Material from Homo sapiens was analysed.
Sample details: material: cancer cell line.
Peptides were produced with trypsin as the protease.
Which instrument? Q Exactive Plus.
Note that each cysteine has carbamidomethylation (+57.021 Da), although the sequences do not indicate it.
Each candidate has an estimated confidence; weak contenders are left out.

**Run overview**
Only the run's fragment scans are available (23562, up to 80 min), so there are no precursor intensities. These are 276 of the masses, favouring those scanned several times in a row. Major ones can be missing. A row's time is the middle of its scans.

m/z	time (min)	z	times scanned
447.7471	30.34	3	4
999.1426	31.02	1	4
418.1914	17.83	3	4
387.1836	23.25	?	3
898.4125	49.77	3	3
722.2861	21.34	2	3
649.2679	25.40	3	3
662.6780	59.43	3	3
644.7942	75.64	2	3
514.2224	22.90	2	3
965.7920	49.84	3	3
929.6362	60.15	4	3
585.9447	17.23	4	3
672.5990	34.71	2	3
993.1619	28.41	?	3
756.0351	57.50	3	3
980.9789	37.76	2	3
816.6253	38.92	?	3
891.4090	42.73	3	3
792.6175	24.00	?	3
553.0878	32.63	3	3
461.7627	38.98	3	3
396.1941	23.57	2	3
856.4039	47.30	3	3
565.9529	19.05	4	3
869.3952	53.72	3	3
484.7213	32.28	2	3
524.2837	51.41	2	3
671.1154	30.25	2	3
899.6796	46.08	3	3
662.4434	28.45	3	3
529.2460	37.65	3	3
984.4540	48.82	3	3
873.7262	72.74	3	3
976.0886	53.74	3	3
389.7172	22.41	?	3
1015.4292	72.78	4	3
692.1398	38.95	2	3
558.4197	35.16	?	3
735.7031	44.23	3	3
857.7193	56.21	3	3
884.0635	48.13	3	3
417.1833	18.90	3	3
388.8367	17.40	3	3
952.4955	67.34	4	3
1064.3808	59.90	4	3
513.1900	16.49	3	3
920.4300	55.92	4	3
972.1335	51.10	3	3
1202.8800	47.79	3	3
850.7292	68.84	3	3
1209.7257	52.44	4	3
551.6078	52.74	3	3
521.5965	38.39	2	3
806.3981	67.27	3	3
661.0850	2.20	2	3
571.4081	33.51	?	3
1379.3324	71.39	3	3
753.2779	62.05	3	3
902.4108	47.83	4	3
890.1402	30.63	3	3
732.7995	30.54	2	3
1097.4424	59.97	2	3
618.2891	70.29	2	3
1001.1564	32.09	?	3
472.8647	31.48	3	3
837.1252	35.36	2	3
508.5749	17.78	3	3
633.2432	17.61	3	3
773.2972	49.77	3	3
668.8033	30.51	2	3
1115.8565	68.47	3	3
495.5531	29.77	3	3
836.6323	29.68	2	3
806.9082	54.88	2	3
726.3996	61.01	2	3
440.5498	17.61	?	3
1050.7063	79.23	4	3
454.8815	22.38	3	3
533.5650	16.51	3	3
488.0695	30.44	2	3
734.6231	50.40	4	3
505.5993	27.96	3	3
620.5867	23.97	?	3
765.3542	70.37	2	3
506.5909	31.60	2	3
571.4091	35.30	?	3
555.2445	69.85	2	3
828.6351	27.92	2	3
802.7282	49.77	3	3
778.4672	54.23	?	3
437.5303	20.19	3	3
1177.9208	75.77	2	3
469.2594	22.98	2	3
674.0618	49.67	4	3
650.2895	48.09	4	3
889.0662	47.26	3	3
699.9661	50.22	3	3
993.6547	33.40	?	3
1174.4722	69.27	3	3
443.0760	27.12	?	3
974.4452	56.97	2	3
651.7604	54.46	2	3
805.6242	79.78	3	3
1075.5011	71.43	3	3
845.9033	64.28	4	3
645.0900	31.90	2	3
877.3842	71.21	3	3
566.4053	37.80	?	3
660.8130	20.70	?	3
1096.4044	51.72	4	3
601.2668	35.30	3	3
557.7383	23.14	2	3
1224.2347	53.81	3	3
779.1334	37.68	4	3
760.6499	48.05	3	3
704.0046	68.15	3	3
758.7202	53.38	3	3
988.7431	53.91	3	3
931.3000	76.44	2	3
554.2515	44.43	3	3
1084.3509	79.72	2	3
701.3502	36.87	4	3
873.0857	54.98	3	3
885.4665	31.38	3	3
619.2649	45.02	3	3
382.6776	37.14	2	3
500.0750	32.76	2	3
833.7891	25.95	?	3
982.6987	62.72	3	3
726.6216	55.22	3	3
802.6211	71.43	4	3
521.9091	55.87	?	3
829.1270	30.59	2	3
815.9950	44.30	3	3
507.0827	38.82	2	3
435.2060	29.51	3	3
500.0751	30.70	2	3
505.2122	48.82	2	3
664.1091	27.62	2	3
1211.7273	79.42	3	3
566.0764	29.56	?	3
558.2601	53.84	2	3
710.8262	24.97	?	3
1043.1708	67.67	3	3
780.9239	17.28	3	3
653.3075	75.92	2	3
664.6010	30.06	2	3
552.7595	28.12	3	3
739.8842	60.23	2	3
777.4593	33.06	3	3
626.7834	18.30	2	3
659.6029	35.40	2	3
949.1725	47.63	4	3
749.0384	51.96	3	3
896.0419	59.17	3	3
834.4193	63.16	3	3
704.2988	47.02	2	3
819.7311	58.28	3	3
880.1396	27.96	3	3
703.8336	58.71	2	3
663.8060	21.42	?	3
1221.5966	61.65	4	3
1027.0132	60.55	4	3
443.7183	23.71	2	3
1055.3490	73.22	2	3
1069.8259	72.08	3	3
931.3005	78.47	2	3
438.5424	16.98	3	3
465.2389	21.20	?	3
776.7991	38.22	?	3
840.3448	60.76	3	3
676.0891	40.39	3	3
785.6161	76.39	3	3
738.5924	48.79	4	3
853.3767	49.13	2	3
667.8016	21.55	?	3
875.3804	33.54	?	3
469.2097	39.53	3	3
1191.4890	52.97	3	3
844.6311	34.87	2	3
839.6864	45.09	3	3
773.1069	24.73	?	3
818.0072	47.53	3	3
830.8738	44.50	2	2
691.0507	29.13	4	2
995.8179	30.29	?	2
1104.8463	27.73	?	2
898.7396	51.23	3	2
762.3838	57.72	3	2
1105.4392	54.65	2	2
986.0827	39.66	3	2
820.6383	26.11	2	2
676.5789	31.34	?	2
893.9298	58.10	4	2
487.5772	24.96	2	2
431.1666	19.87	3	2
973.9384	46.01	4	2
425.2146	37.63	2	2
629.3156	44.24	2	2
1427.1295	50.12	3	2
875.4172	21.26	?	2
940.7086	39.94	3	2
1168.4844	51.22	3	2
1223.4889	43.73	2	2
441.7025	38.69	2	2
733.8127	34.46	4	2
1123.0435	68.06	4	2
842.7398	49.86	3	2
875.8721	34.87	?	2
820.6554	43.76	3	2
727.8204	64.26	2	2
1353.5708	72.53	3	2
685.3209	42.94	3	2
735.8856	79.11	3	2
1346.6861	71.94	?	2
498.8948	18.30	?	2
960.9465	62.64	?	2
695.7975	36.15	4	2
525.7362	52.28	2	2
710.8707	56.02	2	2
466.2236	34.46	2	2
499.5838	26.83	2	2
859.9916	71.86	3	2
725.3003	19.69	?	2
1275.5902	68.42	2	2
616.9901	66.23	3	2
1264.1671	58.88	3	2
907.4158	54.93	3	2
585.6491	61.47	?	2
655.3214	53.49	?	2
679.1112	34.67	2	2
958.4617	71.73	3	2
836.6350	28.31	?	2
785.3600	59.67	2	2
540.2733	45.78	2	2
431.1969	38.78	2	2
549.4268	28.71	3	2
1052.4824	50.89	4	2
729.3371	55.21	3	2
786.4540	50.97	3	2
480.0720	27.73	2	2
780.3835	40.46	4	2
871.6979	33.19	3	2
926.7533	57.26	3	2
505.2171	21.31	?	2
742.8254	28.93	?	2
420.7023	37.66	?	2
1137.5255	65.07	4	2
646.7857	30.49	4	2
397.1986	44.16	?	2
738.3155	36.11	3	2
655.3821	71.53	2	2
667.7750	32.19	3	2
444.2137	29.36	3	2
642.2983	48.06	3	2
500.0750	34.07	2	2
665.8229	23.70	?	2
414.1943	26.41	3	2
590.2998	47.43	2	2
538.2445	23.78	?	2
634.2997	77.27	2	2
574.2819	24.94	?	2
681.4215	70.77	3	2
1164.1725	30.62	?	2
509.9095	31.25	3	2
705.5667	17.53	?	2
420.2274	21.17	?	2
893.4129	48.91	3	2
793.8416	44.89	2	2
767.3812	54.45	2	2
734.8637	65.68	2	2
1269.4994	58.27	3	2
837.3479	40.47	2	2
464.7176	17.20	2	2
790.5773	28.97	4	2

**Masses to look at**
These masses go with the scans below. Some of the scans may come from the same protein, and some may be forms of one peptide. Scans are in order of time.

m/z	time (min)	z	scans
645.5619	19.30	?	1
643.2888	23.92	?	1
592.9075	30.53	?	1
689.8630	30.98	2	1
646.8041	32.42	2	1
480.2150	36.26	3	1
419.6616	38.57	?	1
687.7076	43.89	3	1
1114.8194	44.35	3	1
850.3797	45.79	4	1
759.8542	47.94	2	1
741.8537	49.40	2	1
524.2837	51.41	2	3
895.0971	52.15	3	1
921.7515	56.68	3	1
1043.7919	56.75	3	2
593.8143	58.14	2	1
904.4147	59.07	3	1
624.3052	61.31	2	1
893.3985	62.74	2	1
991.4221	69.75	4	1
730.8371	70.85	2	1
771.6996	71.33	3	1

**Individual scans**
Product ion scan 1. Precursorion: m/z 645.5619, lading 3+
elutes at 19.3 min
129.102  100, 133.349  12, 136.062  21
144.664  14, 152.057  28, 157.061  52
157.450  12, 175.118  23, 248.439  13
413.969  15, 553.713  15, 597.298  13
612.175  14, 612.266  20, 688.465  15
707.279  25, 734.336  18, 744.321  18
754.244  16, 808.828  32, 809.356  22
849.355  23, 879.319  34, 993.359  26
Assignments: y1 = 175.118; y5 = 707.279; y7 = 879.319; y8 = 993.359
Best hit: SDES(ph)GEEKNGDEDCQR
Conf.: 0.50
Alternatives: S(ph)DESGEEKNGDEDCQR, 0.40
Too few site-determining ions to place the modification firmly.

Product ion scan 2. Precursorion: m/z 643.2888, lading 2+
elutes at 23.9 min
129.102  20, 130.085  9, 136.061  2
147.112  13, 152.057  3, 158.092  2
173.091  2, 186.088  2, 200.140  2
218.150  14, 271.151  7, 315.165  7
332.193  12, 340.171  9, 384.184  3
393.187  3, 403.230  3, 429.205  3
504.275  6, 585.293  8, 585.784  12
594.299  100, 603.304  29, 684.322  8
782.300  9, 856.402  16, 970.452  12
Assignments: y1-H2O = 129.102; y1-NH3 = 130.085; y1 = 147.112; internal-AN-CO = 158.092; internal-AT = 173.091; internal-AN = 186.088; y2-H2O = 200.140; y2 = 218.150; b2 = 271.151; y3-NH3 = 315.165; y3 = 332.193; b3-H3PO4 = 340.171; b7-H3PO4^2 = 393.187; y4 = 403.230; y5 = 504.275; prec-H3PO4^2 = 594.299; b6-H3PO4 = 684.322; b6 = 782.300; b8-H3PO4 = 856.402; b9-H3PO4 = 970.452
Best hit: RNS(ph)CLATANAK
Conf.: 0.99

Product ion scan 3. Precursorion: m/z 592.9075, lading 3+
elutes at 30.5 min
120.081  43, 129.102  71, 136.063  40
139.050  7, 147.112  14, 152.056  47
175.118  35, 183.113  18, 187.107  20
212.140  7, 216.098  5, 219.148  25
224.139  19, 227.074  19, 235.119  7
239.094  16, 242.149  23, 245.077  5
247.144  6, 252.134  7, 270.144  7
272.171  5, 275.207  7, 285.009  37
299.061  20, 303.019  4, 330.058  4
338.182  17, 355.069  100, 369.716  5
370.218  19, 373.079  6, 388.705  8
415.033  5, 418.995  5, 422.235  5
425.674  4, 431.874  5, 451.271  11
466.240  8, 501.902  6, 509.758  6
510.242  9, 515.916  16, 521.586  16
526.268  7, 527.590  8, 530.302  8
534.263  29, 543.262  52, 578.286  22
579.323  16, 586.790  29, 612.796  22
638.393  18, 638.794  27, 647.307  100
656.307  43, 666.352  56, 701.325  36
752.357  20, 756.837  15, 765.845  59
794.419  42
Assignments: y1 = 175.118; b3-H3PO4 = 270.144; y2 = 338.182; y6-H2O^2 = 388.705; y3 = 451.271; y7^2 = 466.240; y8^2 = 509.758; y9^2 = 578.286; y4 = 579.323; y10-H3PO4^2 = 612.796; y11-H3PO4^2 = 656.307; y5 = 666.352; y6 = 794.419
Best hit: S(ph)SLSS(ph)HSHQSQIYR
Conf.: 0.50
Alternatives: SS(ph)LSS(ph)HSHQSQIYR, 0.40
Too few site-determining ions to place the modification firmly.

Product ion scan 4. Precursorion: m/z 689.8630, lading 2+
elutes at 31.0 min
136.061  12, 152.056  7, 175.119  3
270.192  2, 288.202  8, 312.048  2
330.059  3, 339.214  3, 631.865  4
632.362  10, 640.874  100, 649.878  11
Assignments: y1 = 175.119; b2 = 270.192; y2 = 288.202; b3-H3PO4 = 339.214; prec-H3PO4^2 = 640.874
Best hit: RLS(ph)KPGTAAELR
Conf.: 0.80
Alternatives: RLSKPGT(ph)AAELR, 0.10
Too few site-determining ions to place the modification firmly.

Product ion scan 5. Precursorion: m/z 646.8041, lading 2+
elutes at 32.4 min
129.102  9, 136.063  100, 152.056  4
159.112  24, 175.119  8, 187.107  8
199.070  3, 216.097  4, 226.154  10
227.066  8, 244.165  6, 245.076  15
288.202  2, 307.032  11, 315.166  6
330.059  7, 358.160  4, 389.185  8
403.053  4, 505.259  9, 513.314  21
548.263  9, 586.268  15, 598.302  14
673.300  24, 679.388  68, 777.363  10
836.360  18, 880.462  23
Assignments: a2 = 159.112; y1 = 175.119; b2 = 187.107; y2 = 288.202; b3 = 315.166; y6^2 = 389.185; y4 = 513.314; y6-H3PO4 = 679.388; y6 = 777.363; y8-H3PO4 = 880.462
Best hit: SVQSNPS(ph)PQLR
Conf.: 0.99

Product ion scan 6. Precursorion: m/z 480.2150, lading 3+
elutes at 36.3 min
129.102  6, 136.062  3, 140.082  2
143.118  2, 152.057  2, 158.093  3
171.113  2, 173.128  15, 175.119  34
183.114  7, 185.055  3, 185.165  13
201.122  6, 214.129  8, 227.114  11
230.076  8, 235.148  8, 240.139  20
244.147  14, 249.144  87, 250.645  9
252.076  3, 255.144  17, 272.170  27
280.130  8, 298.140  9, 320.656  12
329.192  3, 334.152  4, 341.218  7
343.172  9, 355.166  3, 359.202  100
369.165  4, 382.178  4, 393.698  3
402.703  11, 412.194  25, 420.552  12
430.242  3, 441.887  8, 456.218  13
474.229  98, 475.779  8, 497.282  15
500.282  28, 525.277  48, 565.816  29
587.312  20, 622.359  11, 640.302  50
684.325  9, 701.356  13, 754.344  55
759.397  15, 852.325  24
Assignments: y1-NH3 = 158.093; y1 = 175.119; b2 = 214.129; internal-DN = 230.076; y2-NH3 = 255.144; y2 = 272.170; b6-H3PO4^2 = 320.656; b3 = 343.172; y3 = 359.202; b4-H3PO4 = 412.194; y4-H2O = 456.218; y4 = 474.229; b5-H3PO4 = 525.277; y5 = 587.312; b6-H3PO4 = 640.302; y6-NH3 = 684.325; y6 = 701.356; b7-H3PO4 = 754.344; b7 = 852.325
Best hit: RGES(ph)LDNLDSPR
Conf.: 0.99

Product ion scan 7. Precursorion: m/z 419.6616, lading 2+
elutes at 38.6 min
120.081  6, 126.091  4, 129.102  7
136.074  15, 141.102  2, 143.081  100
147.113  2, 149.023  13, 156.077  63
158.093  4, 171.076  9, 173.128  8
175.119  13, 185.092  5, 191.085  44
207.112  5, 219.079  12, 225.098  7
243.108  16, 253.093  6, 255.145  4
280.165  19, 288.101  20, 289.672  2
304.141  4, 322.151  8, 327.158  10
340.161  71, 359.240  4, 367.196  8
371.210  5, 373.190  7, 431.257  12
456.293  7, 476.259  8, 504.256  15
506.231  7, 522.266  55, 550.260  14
Assignments: y1 = 156.077; internal-PS = 185.092; a2 = 191.085; b2 = 219.079; y2-H2O = 225.098; y2 = 243.108; b3-H3PO4 = 288.101; y3-H2O = 322.151; y6-H3PO4^2 = 327.158; y3 = 340.161; y5-H3PO4 = 522.266
Best hit: SMS(ph)LPSH
Conf.: 0.99

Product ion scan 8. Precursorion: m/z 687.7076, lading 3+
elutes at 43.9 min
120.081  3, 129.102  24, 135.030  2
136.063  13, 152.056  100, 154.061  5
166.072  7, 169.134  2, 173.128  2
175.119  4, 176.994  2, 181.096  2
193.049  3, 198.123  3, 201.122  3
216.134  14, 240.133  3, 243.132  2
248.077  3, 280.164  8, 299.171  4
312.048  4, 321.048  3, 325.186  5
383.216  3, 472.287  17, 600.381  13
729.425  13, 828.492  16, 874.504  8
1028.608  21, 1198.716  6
Assignments: y1 = 175.119; b2-H2O = 198.123; b2 = 216.134; b3-H3PO4 = 299.171; internal-PVQ = 325.186; b8-H3PO4^2 = 383.216; y4 = 472.287; y5 = 600.381; y6 = 729.425; y7 = 828.492; y17-H3PO4^2 = 874.504; y9 = 1028.608; y11 = 1198.716
Best hit: SKT(ph)PVQAAAVSIVEKPVTR
Conf.: 0.99

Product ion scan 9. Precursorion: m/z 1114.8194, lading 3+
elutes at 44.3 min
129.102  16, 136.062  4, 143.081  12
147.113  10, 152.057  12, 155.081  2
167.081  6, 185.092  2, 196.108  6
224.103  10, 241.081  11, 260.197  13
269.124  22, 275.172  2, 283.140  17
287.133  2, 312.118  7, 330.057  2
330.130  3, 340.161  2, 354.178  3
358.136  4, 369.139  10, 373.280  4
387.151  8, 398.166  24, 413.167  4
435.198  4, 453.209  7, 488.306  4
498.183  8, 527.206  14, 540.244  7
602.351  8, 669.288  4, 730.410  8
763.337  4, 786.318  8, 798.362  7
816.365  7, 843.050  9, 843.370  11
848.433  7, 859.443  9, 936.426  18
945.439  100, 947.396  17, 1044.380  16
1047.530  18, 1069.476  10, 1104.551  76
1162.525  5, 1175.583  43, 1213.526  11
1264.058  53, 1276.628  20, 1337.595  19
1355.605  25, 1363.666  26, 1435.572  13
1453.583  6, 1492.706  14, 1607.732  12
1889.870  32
Assignments: y1-H2O = 129.102; b2 = 143.081; y1 = 147.113; internal-PG = 155.081; internal-PS-H2O = 167.081; internal-PS = 185.092; y2 = 260.197; b4-H3PO4 = 269.124; internal-PGQ = 283.140; internal-QND = 358.136; y3 = 373.280; internal-PGQD = 398.166; b6-H3PO4 = 453.209; y4 = 488.306; internal-PGQDE = 527.206; b7-H3PO4 = 540.244; y5 = 602.351; y6 = 730.410; y7 = 859.443; y18-H2O^2 = 936.426; y18^2 = 945.439; y9 = 1047.530; y10 = 1104.551; y11 = 1175.583; y12 = 1276.628; b14-H3PO4 = 1355.605; y13 = 1363.666; b14-H2O = 1435.572; b14 = 1453.583; y14 = 1492.706; y15 = 1607.732; y18 = 1889.870
Best hit: AAGS(ph)PSSSDQDEKLPGQDESTAGTSEQNDILK
Conf.: 0.35
Alternatives: AAGSPSSS(ph)DQDEKLPGQDESTAGTSEQNDILK, 0.25; AAGSPS(ph)SSDQDEKLPGQDESTAGTSEQNDILK, 0.20; AAGSPSS(ph)SDQDEKLPGQDESTAGTSEQNDILK, 0.20
Too few site-determining ions to place the modification firmly.

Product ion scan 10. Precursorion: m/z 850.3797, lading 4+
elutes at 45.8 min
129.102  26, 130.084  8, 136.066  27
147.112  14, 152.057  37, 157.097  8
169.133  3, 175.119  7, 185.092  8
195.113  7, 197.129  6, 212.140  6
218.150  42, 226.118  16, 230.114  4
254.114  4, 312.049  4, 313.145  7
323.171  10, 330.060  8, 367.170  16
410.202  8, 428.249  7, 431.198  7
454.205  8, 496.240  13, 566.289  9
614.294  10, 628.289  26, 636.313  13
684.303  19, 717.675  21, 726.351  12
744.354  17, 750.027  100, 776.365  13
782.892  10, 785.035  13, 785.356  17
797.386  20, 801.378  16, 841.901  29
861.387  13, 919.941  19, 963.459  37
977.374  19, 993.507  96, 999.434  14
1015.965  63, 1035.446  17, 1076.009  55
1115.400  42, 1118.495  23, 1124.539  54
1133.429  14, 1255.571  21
Assignments: y1-H2O = 129.102; y1-NH3 = 130.084; y1 = 147.112; internal-GV = 157.097; internal-PV-CO = 169.133; internal-SP = 185.092; internal-PP = 195.113; internal-PV = 197.129; y2 = 218.150; internal-PQ = 226.118; b2 = 230.114; internal-PPQ = 323.171; b3 = 367.170; internal-SPPQ = 410.202; b4 = 454.205; y4 = 496.240; y11-NH3^2 = 614.294; b6-H3PO4 = 636.313; y6 = 684.303; y20^3 = 717.675; y21^3 = 750.027; y7 = 797.386; y15^2 = 841.901; y17^2 = 919.941; y18^2 = 963.459; b8 = 977.374; y9 = 993.507; y20^2 = 1076.009; y21^2 = 1124.539; b10-H2O = 1133.429
Best hit: TQHSS(ph)LDQSSPPQSGVSTSYNHPVLGMYDAK
Conf.: 0.80
Alternatives: TQHS(ph)SLDQSSPPQSGVSTSYNHPVLGMYDAK, 0.10; TQHSSLDQSS(ph)PPQSGVSTSYNHPVLGMYDAK, 0.05
Too few site-determining ions to place the modification firmly.

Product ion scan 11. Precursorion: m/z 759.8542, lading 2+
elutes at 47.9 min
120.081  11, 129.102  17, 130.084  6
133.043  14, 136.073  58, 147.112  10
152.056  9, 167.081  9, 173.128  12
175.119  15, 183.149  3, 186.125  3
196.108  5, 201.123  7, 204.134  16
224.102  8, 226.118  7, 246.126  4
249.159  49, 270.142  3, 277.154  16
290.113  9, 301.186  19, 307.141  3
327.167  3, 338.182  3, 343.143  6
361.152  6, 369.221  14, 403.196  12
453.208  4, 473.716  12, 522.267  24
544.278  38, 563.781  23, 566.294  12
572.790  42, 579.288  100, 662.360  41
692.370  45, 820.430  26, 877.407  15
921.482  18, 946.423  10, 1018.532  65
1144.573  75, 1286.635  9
Assignments: imm. Y = 136.073; y1 = 175.119; a2 = 249.159; b2 = 277.154; internal-PTQ = 327.167; y2 = 338.182; b4-H3PO4 = 403.196; y4 = 522.267; y10-H3PO4^2 = 544.278; y11-H3PO4^2 = 572.790; y5 = 579.288; y6 = 692.370; y7 = 820.430; y8 = 921.482; y9 = 1018.532; y11-H3PO4 = 1144.573
Best hit: LYGS(ph)PTQIGPSYR
Conf.: 0.99

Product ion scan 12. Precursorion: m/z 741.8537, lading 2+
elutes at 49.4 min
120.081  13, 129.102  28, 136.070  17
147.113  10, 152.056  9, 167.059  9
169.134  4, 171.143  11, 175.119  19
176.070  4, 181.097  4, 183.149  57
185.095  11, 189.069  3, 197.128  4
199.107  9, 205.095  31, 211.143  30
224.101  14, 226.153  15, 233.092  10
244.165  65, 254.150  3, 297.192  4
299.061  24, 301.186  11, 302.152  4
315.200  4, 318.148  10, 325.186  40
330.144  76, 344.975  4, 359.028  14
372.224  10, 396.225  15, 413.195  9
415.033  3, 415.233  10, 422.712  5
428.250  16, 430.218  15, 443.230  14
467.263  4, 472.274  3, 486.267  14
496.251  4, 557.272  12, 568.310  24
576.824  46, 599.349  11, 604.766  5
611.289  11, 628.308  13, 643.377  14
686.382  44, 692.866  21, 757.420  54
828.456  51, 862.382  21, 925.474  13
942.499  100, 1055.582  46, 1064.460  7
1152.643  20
Assignments: y1-H2O = 129.102; y1 = 147.113; internal-PL-CO = 183.149; internal-PL = 211.143; y2-H2O = 226.153; b2-H3PO4 = 233.092; y2 = 244.165; y3-H2O = 297.192; y3 = 315.200; internal-PLN = 325.186; b3-H3PO4 = 330.144; y4 = 372.224; internal-PLNA = 396.225; b4-H3PO4 = 443.230; internal-PLNAA = 467.263; y5 = 486.267; b5-H3PO4 = 557.272; y12-NH3^2 = 568.310; y12^2 = 576.824; y6 = 599.349; b6-H3PO4 = 628.308; y7 = 686.382; prec-H3PO4^2 = 692.866; y8 = 757.420; y9 = 828.456; y10-NH3 = 925.474; y10 = 942.499; y11 = 1055.582; y12 = 1152.643
Best hit: S(ph)YPLNAASLNGAPK
Conf.: 0.99

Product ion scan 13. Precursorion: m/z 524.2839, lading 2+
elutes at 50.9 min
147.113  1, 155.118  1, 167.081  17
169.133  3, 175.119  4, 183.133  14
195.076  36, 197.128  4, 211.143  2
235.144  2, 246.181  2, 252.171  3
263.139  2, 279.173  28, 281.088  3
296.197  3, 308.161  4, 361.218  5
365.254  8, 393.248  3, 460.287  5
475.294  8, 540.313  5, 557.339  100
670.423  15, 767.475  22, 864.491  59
Assignments: internal-PV-CO = 169.133; y1 = 175.119; internal-PV = 197.128; internal-PL = 211.143; y5^2 = 279.173; b2 = 281.088; internal-PVV = 296.197; y3 = 361.218; b4-H3PO4 = 393.248; y4 = 460.287; prec-H3PO4^2 = 475.294; y5-NH3 = 540.313; y5 = 557.339; y6 = 670.423; y7 = 767.475
Best hit: LS(ph)PLPVVSR
Conf.: 0.99

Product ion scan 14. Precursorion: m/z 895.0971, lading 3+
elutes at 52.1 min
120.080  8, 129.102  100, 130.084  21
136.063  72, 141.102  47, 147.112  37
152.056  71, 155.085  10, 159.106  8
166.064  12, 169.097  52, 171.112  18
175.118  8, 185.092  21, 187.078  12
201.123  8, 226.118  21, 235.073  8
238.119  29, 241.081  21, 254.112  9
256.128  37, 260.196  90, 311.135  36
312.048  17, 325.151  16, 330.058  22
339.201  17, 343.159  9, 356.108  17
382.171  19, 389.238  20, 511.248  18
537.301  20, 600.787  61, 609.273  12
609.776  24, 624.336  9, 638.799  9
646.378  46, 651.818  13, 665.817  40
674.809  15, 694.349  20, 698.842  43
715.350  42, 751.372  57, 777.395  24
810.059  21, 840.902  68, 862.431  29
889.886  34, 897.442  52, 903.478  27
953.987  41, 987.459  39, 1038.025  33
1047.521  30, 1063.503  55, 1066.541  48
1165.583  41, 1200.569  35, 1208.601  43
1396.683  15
Assignments: y1-H2O = 129.102; y1-NH3 = 130.084; a2 = 141.102; y1 = 147.112; b2 = 169.097; internal-PS = 185.092; internal-IS = 201.123; internal-GPA = 226.118; b3-H2O = 238.119; b3 = 256.128; y2 = 260.196; internal-GPAL = 339.201; internal-SPTG = 343.159; y3 = 389.238; b6 = 511.248; internal-PTGPAL = 537.301; y11^2 = 600.787; y6 = 646.378; y13^2 = 698.842; y24^3 = 810.059; y17-H3PO4^2 = 840.902; prec-H3PO4^3 = 862.431; y17^2 = 889.886; y18-H3PO4^2 = 897.442; y9 = 903.478; y19-H3PO4^2 = 953.987; y21-H3PO4^2 = 1038.025; y10 = 1063.503; y22-H3PO4^2 = 1066.541; y24-H3PO4^2 = 1165.583; y11 = 1200.569; y13 = 1396.683
Best hit: APSPTGPALISGAS(ph)PVHCAADGTVELK
Conf.: 0.65
Alternatives: APSPTGPALIS(ph)GASPVHCAADGTVELK, 0.35
Too few site-determining ions to place the modification firmly.

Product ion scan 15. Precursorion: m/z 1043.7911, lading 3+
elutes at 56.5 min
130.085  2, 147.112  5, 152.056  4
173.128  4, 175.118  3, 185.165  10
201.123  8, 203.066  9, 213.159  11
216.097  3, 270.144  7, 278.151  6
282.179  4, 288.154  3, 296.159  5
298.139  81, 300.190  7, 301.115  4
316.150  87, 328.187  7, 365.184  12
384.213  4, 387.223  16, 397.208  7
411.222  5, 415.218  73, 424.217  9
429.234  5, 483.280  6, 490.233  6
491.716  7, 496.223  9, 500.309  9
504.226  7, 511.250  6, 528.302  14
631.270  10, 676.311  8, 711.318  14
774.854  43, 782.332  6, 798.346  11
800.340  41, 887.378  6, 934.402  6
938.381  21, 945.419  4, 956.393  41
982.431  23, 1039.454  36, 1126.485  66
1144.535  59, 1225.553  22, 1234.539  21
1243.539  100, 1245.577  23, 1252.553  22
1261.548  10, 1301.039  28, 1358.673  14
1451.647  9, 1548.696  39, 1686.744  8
Assignments: y1-NH3 = 130.085; y1 = 147.112; internal-SL-CO = 173.128; internal-LV-CO = 185.165; internal-SL = 201.123; b2 = 203.066; internal-LV = 213.159; internal-SQ = 216.097; y2 = 278.151; internal-SLV-H2O = 282.179; a3 = 288.154; internal-PPT = 296.159; b3-H2O = 298.139; internal-SLV = 300.190; b3 = 316.150; y3 = 365.184; a4 = 387.223; b4-H2O = 397.208; b4 = 415.218; internal-PPTQ = 424.217; y9^2 = 491.716; y4 = 496.223; a5 = 500.309; b5 = 528.302; y6 = 711.318; y15^2 = 774.854; y7 = 798.346; y9 = 982.431; y10 = 1039.454; y11 = 1126.485; y12 = 1225.553; y25-H3PO4^2 = 1252.553; y14 = 1451.647; y15 = 1548.696
Best hit: DSLVLPPTQS(ph)SSDSSPPEVSGPSSSQMSMK
Conf.: 0.25
Alternatives: DSLVLPPTQSS(ph)SDSSPPEVSGPSSSQMSMK, 0.20; DSLVLPPTQSSSDSS(ph)PPEVSGPSSSQMSMK, 0.20; DSLVLPPTQSSS(ph)DSSPPEVSGPSSSQMSMK, 0.15; something unlisted, 0.20
Too few site-determining ions to place the modification firmly.

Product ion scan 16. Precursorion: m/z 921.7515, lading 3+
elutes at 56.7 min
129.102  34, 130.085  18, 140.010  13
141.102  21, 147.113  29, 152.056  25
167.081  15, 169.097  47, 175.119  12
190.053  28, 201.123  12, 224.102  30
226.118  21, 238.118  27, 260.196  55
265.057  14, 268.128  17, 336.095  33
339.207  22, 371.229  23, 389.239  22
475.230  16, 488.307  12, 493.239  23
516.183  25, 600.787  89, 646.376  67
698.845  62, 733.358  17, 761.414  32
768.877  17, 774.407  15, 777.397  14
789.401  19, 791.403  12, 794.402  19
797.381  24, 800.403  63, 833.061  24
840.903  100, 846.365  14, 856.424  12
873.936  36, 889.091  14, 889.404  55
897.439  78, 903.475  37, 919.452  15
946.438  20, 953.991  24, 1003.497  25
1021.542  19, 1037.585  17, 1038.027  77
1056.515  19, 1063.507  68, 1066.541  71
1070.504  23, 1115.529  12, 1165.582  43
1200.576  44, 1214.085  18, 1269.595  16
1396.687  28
Assignments: y1-H2O = 129.102; y1-NH3 = 130.085; a2 = 141.102; y1 = 147.113; b2 = 169.097; internal-IS = 201.123; internal-GPA = 226.118; b3-H3PO4 = 238.118; y2 = 260.196; internal-PS(ph) = 265.057; b3 = 336.095; y3-H2O = 371.229; y3 = 389.239; y4 = 488.307; b6-H3PO4 = 493.239; b5-H2O = 516.183; y11^2 = 600.787; y6 = 646.376; y13^2 = 698.845; y14-H3PO4^2 = 733.358; y15-H3PO4^2 = 768.877; b9-H3PO4 = 774.407; y16-H3PO4^2 = 797.381; y17-H3PO4^2 = 840.903; prec-H3PO4^3 = 889.091; y18-H3PO4^2 = 897.439; y9 = 903.475; y18^2 = 946.438; y19-H3PO4^2 = 953.991; y21-H3PO4^2 = 1038.027; y10 = 1063.507; y22-H3PO4^2 = 1066.541; y22^2 = 1115.529; y24-H3PO4^2 = 1165.582; b14-H3PO4 = 1269.595; y13 = 1396.687
Best hit: APS(ph)PTGPALISGAS(ph)PVHCAADGTVELK
Conf.: 0.99

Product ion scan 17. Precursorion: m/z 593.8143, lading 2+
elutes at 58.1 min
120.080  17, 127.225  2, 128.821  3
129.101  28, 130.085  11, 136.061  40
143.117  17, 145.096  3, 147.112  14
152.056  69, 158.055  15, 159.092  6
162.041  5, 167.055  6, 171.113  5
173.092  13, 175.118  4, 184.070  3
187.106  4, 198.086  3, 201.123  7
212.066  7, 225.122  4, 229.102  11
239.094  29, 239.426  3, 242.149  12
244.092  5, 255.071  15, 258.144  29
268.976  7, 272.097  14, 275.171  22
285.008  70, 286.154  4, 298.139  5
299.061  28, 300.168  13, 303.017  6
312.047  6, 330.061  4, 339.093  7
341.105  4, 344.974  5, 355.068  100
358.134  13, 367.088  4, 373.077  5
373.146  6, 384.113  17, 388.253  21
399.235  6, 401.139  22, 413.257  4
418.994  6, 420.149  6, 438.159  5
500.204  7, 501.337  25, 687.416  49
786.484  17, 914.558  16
Assignments: y1-H2O = 129.101; y1-NH3 = 130.085; y1 = 147.112; b1 = 158.055; imm. W = 159.092; b2-NH3 = 255.071; y2-NH3 = 258.144; b2 = 272.097; y2 = 275.171; a3 = 373.146; b3-NH3 = 384.113; y3 = 388.253; internal-VWL = 399.235; b3 = 401.139; b4 = 500.204; y4 = 501.337; y5 = 687.416; y6 = 786.484
Best hit: (carb)-NNEVWLIQK
Conf.: 0.85
Alternatives: something unlisted, 0.15

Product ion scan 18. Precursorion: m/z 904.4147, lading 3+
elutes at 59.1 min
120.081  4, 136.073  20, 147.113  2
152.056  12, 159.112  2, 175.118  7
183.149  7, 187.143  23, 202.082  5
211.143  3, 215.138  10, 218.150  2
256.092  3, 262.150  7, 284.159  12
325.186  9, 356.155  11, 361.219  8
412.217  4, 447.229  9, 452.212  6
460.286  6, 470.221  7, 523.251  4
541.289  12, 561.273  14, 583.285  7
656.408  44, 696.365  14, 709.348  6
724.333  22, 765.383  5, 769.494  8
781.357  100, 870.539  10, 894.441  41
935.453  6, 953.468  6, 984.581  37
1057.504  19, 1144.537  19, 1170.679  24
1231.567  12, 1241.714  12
Assignments: y1 = 175.118; internal-PI-CO = 183.149; internal-NS = 202.082; internal-PI = 211.143; internal-PIN = 325.186; b4-H3PO4 = 356.155; internal-SPIN = 412.217; y4 = 447.229; y5 = 561.273; b6-H3PO4 = 583.285; b7-H3PO4 = 696.365; y6 = 724.333; y7 = 781.357; y8 = 894.441; y9 = 1057.504; y10 = 1144.537; y11 = 1231.567
Best hit: S(ph)TGQLNLSTSPINSSSYLGYNSNAR
Conf.: 0.50
Alternatives: STGQLNLSTS(ph)PINSSSYLGYNSNAR, 0.25; ST(ph)GQLNLSTSPINSSSYLGYNSNAR, 0.15; something unlisted, 0.10
Too few site-determining ions to place the modification firmly.

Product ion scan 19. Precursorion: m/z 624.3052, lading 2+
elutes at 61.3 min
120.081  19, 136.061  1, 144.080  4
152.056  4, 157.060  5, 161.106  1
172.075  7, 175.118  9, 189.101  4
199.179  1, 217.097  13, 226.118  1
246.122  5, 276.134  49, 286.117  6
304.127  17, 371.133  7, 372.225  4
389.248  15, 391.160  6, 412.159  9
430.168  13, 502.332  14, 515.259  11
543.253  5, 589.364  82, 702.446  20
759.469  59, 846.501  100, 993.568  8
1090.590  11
Assignments: imm. F = 120.081; b2-H3PO4 = 157.060; y1 = 175.118; b3-H3PO4 = 304.127; y3-NH3 = 372.225; y3 = 389.248; b4-H3PO4 = 391.160; y4 = 502.332; y5 = 589.364; y6 = 702.446; y7 = 759.469; y8 = 846.501; y9 = 993.568
Best hit: SS(ph)FSGISILTR
Conf.: 0.65
Alternatives: S(ph)SFSGISILTR, 0.35
Too few site-determining ions to place the modification firmly.

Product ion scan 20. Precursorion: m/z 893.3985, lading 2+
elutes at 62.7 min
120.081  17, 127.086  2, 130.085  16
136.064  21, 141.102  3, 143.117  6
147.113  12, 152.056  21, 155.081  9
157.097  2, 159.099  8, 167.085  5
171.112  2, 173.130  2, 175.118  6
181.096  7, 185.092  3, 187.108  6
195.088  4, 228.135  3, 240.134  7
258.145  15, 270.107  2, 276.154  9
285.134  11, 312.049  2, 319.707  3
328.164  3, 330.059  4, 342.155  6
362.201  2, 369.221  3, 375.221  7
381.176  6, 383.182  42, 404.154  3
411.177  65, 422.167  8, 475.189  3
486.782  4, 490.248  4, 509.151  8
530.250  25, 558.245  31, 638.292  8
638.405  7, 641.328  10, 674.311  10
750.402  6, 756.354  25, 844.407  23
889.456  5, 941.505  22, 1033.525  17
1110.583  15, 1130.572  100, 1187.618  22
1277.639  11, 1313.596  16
Assignments: imm. F = 120.081; internal-PG-CO = 127.086; y1-NH3 = 130.085; y1 = 147.113; internal-PG = 155.081; internal-GH = 195.088; y2-H2O = 258.145; y2 = 276.154; internal-HF = 285.134; internal-FGH = 342.155; y3 = 375.221; internal-PGPE = 381.176; b4-H3PO4 = 411.177; y4 = 490.248; b4 = 509.151; b5-H3PO4 = 558.245; internal-PGPEFL = 641.328; y6 = 750.402; prec-H3PO4^2 = 844.407; y9 = 1033.525; y10 = 1130.572; y11 = 1277.639; b12-H3PO4 = 1313.596
Best hit: S(ph)FGHFPGPEFLDVEK
Conf.: 0.99

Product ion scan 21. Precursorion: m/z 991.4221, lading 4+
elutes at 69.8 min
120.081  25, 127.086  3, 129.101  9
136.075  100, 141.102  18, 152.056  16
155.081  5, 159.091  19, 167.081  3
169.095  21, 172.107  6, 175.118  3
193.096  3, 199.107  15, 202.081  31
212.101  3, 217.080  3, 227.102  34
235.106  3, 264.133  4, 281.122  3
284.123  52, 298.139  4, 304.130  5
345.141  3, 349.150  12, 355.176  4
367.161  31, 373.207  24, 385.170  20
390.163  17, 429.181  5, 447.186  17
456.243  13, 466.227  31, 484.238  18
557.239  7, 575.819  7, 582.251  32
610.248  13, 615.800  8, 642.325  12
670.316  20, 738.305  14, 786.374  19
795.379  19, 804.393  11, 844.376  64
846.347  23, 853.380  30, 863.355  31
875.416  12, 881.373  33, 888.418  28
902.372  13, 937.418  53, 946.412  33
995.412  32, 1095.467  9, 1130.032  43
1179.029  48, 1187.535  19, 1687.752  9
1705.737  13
Assignments: imm. F = 120.081; y1-H2O = 129.101; imm. Y = 136.075; imm. W = 159.091; b2 = 202.081; internal-GPG = 212.101; internal-PAD = 284.123; b3 = 349.150; internal-WPA = 355.176; y3 = 373.207; internal-PADT = 385.170; internal-PEY = 390.163; internal-PAME = 429.181; internal-PEYG = 447.186; internal-PADTV = 484.238; internal-PAMEQ = 557.239; internal-PEYGY = 610.248; internal-PADTVW = 670.316; y6 = 738.305; y15-H3PO4^2 = 853.380; b9 = 881.373; y15^2 = 902.372; y16^2 = 995.412; y18^2 = 1095.467
Best hit: SNFSSGPGFPEYGYPADTVWPAMEQVS(ph)SRPTS(ph)PEK
Conf.: 0.35
Alternatives: SNFSSGPGFPEYGYPADTVWPAMEQVSS(ph)RPTS(ph)PEK, 0.15; something unlisted, 0.50
Too few site-determining ions to place the modification firmly.

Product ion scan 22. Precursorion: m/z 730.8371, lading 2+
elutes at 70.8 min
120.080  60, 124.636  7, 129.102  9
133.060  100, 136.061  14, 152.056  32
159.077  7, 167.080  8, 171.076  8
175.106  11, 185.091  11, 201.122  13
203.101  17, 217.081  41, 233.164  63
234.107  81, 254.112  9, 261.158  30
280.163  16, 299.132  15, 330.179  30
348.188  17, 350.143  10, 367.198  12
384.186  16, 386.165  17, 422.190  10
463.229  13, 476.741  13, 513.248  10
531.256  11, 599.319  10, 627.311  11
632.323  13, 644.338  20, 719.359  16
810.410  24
Assignments: imm. F = 120.080; y1 = 133.060; internal-PS-H2O = 167.080; internal-TT-CO = 175.106; internal-PS = 185.091; internal-SL = 201.122; internal-TT = 203.101; y2-NH3 = 217.081; a2 = 233.164; y2 = 234.107; b2 = 261.158; internal-NPS = 299.132; b3-H2O = 330.179; b3 = 348.188; y4 = 422.190; b6-H3PO4 = 644.338; y7 = 719.359
Best hit: LFSLS(ph)NPSLSTTN
Conf.: 0.65
Alternatives: LFS(ph)LSNPSLSTTN, 0.20; LFSLSNPS(ph)LSTTN, 0.10
Too few site-determining ions to place the modification firmly.

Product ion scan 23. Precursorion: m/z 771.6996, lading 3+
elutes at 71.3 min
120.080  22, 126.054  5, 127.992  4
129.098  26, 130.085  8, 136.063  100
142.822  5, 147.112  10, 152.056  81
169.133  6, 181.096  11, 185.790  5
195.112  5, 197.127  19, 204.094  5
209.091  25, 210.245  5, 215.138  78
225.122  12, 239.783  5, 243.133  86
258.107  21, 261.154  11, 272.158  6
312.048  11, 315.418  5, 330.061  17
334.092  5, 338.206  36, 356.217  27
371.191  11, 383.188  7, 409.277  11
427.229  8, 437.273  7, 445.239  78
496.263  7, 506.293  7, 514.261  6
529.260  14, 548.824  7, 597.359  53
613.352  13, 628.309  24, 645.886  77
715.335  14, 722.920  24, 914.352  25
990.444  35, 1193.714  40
Assignments: y1-NH3 = 130.085; y1 = 147.112; a2 = 215.138; b2-H2O = 225.122; b2 = 243.133; internal-QE = 258.107; y2 = 261.154; internal-SAL = 272.158; b3-H2O = 338.206; b3 = 356.217; internal-LQE = 371.191; y4-H2O = 427.229; b4-H2O = 437.273; y4 = 445.239; y5-H3PO4 = 514.261; b6 = 613.352; y7-H3PO4 = 715.335; y8 = 914.352; y10-H3PO4 = 990.444
Best hit: ELLVSALQELESSTSNS(ph)PSNK
Conf.: 0.98

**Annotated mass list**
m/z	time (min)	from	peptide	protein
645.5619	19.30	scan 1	SDES(ph)GEEKNGDEDCQR (site uncertain)	LARP1
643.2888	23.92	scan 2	RNS(ph)CLATANAK	ZNF318
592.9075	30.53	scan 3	S(ph)SLSS(ph)HSHQSQIYR (site uncertain)	SEC16A
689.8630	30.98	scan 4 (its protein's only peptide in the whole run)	RLS(ph)KPGTAAELR (site uncertain)	DOCK11 (rests on one peptide)
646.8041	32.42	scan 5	SVQSNPS(ph)PQLR	ZC3H11A (or a close relative)
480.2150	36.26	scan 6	RGES(ph)LDNLDSPR	LMO7
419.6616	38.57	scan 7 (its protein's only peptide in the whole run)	SMS(ph)LPSH	PRRG4 (rests on one peptide)
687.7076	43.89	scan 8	SKT(ph)PVQAAAVSIVEKPVTR	SPEN
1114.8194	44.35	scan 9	AAGS(ph)PSSSDQDEKLPGQDESTAGTSEQNDILK (site uncertain)	PRRC2C
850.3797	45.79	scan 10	TQHSS(ph)LDQSSPPQSGVSTSYNHPVLGMYDAK (site uncertain)	HDAC4
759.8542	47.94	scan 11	LYGS(ph)PTQIGPSYR	ASXL2
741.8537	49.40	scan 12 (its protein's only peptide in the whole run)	S(ph)YPLNAASLNGAPK	ADGRA2 (rests on one peptide)
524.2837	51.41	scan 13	LS(ph)PLPVVSR	KMT2D
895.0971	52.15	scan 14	APSPTGPALISGAS(ph)PVHCAADGTVELK (site uncertain)	ASXL2
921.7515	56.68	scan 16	APS(ph)PTGPALISGAS(ph)PVHCAADGTVELK	ASXL2
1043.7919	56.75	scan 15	DSLVLPPTQS(ph)SSDSSPPEVSGPSSSQMSMK (only a guess)	ZC3H11A (or a close relative), if the peptide is right
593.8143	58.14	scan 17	(carb)-NNEVWLIQK	HEBP2
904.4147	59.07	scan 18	S(ph)TGQLNLSTSPINSSSYLGYNSNAR (site uncertain)	FRYL
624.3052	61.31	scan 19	SS(ph)FSGISILTR (site uncertain)	R3HDM2
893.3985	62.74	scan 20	S(ph)FGHFPGPEFLDVEK	ARHGAP12
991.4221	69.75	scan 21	SNFSSGPGFPEYGYPADTVWPAMEQVS(ph)SRPTS(ph)PEK (only a guess)	SEC16A, if the peptide is right
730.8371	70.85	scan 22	LFSLS(ph)NPSLSTTN (site uncertain)	CRTC3
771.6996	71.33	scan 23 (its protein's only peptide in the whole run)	ELLVSALQELESSTSNS(ph)PSNK	COG1 (rests on one peptide)

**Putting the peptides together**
- Scans 11, 14 and 16: 2 peptides of Putative Polycomb group protein ASXL2 (ASXL2, Q76L83). These scans cover residues 832-858 and 1316-1328 of its 1435 residues.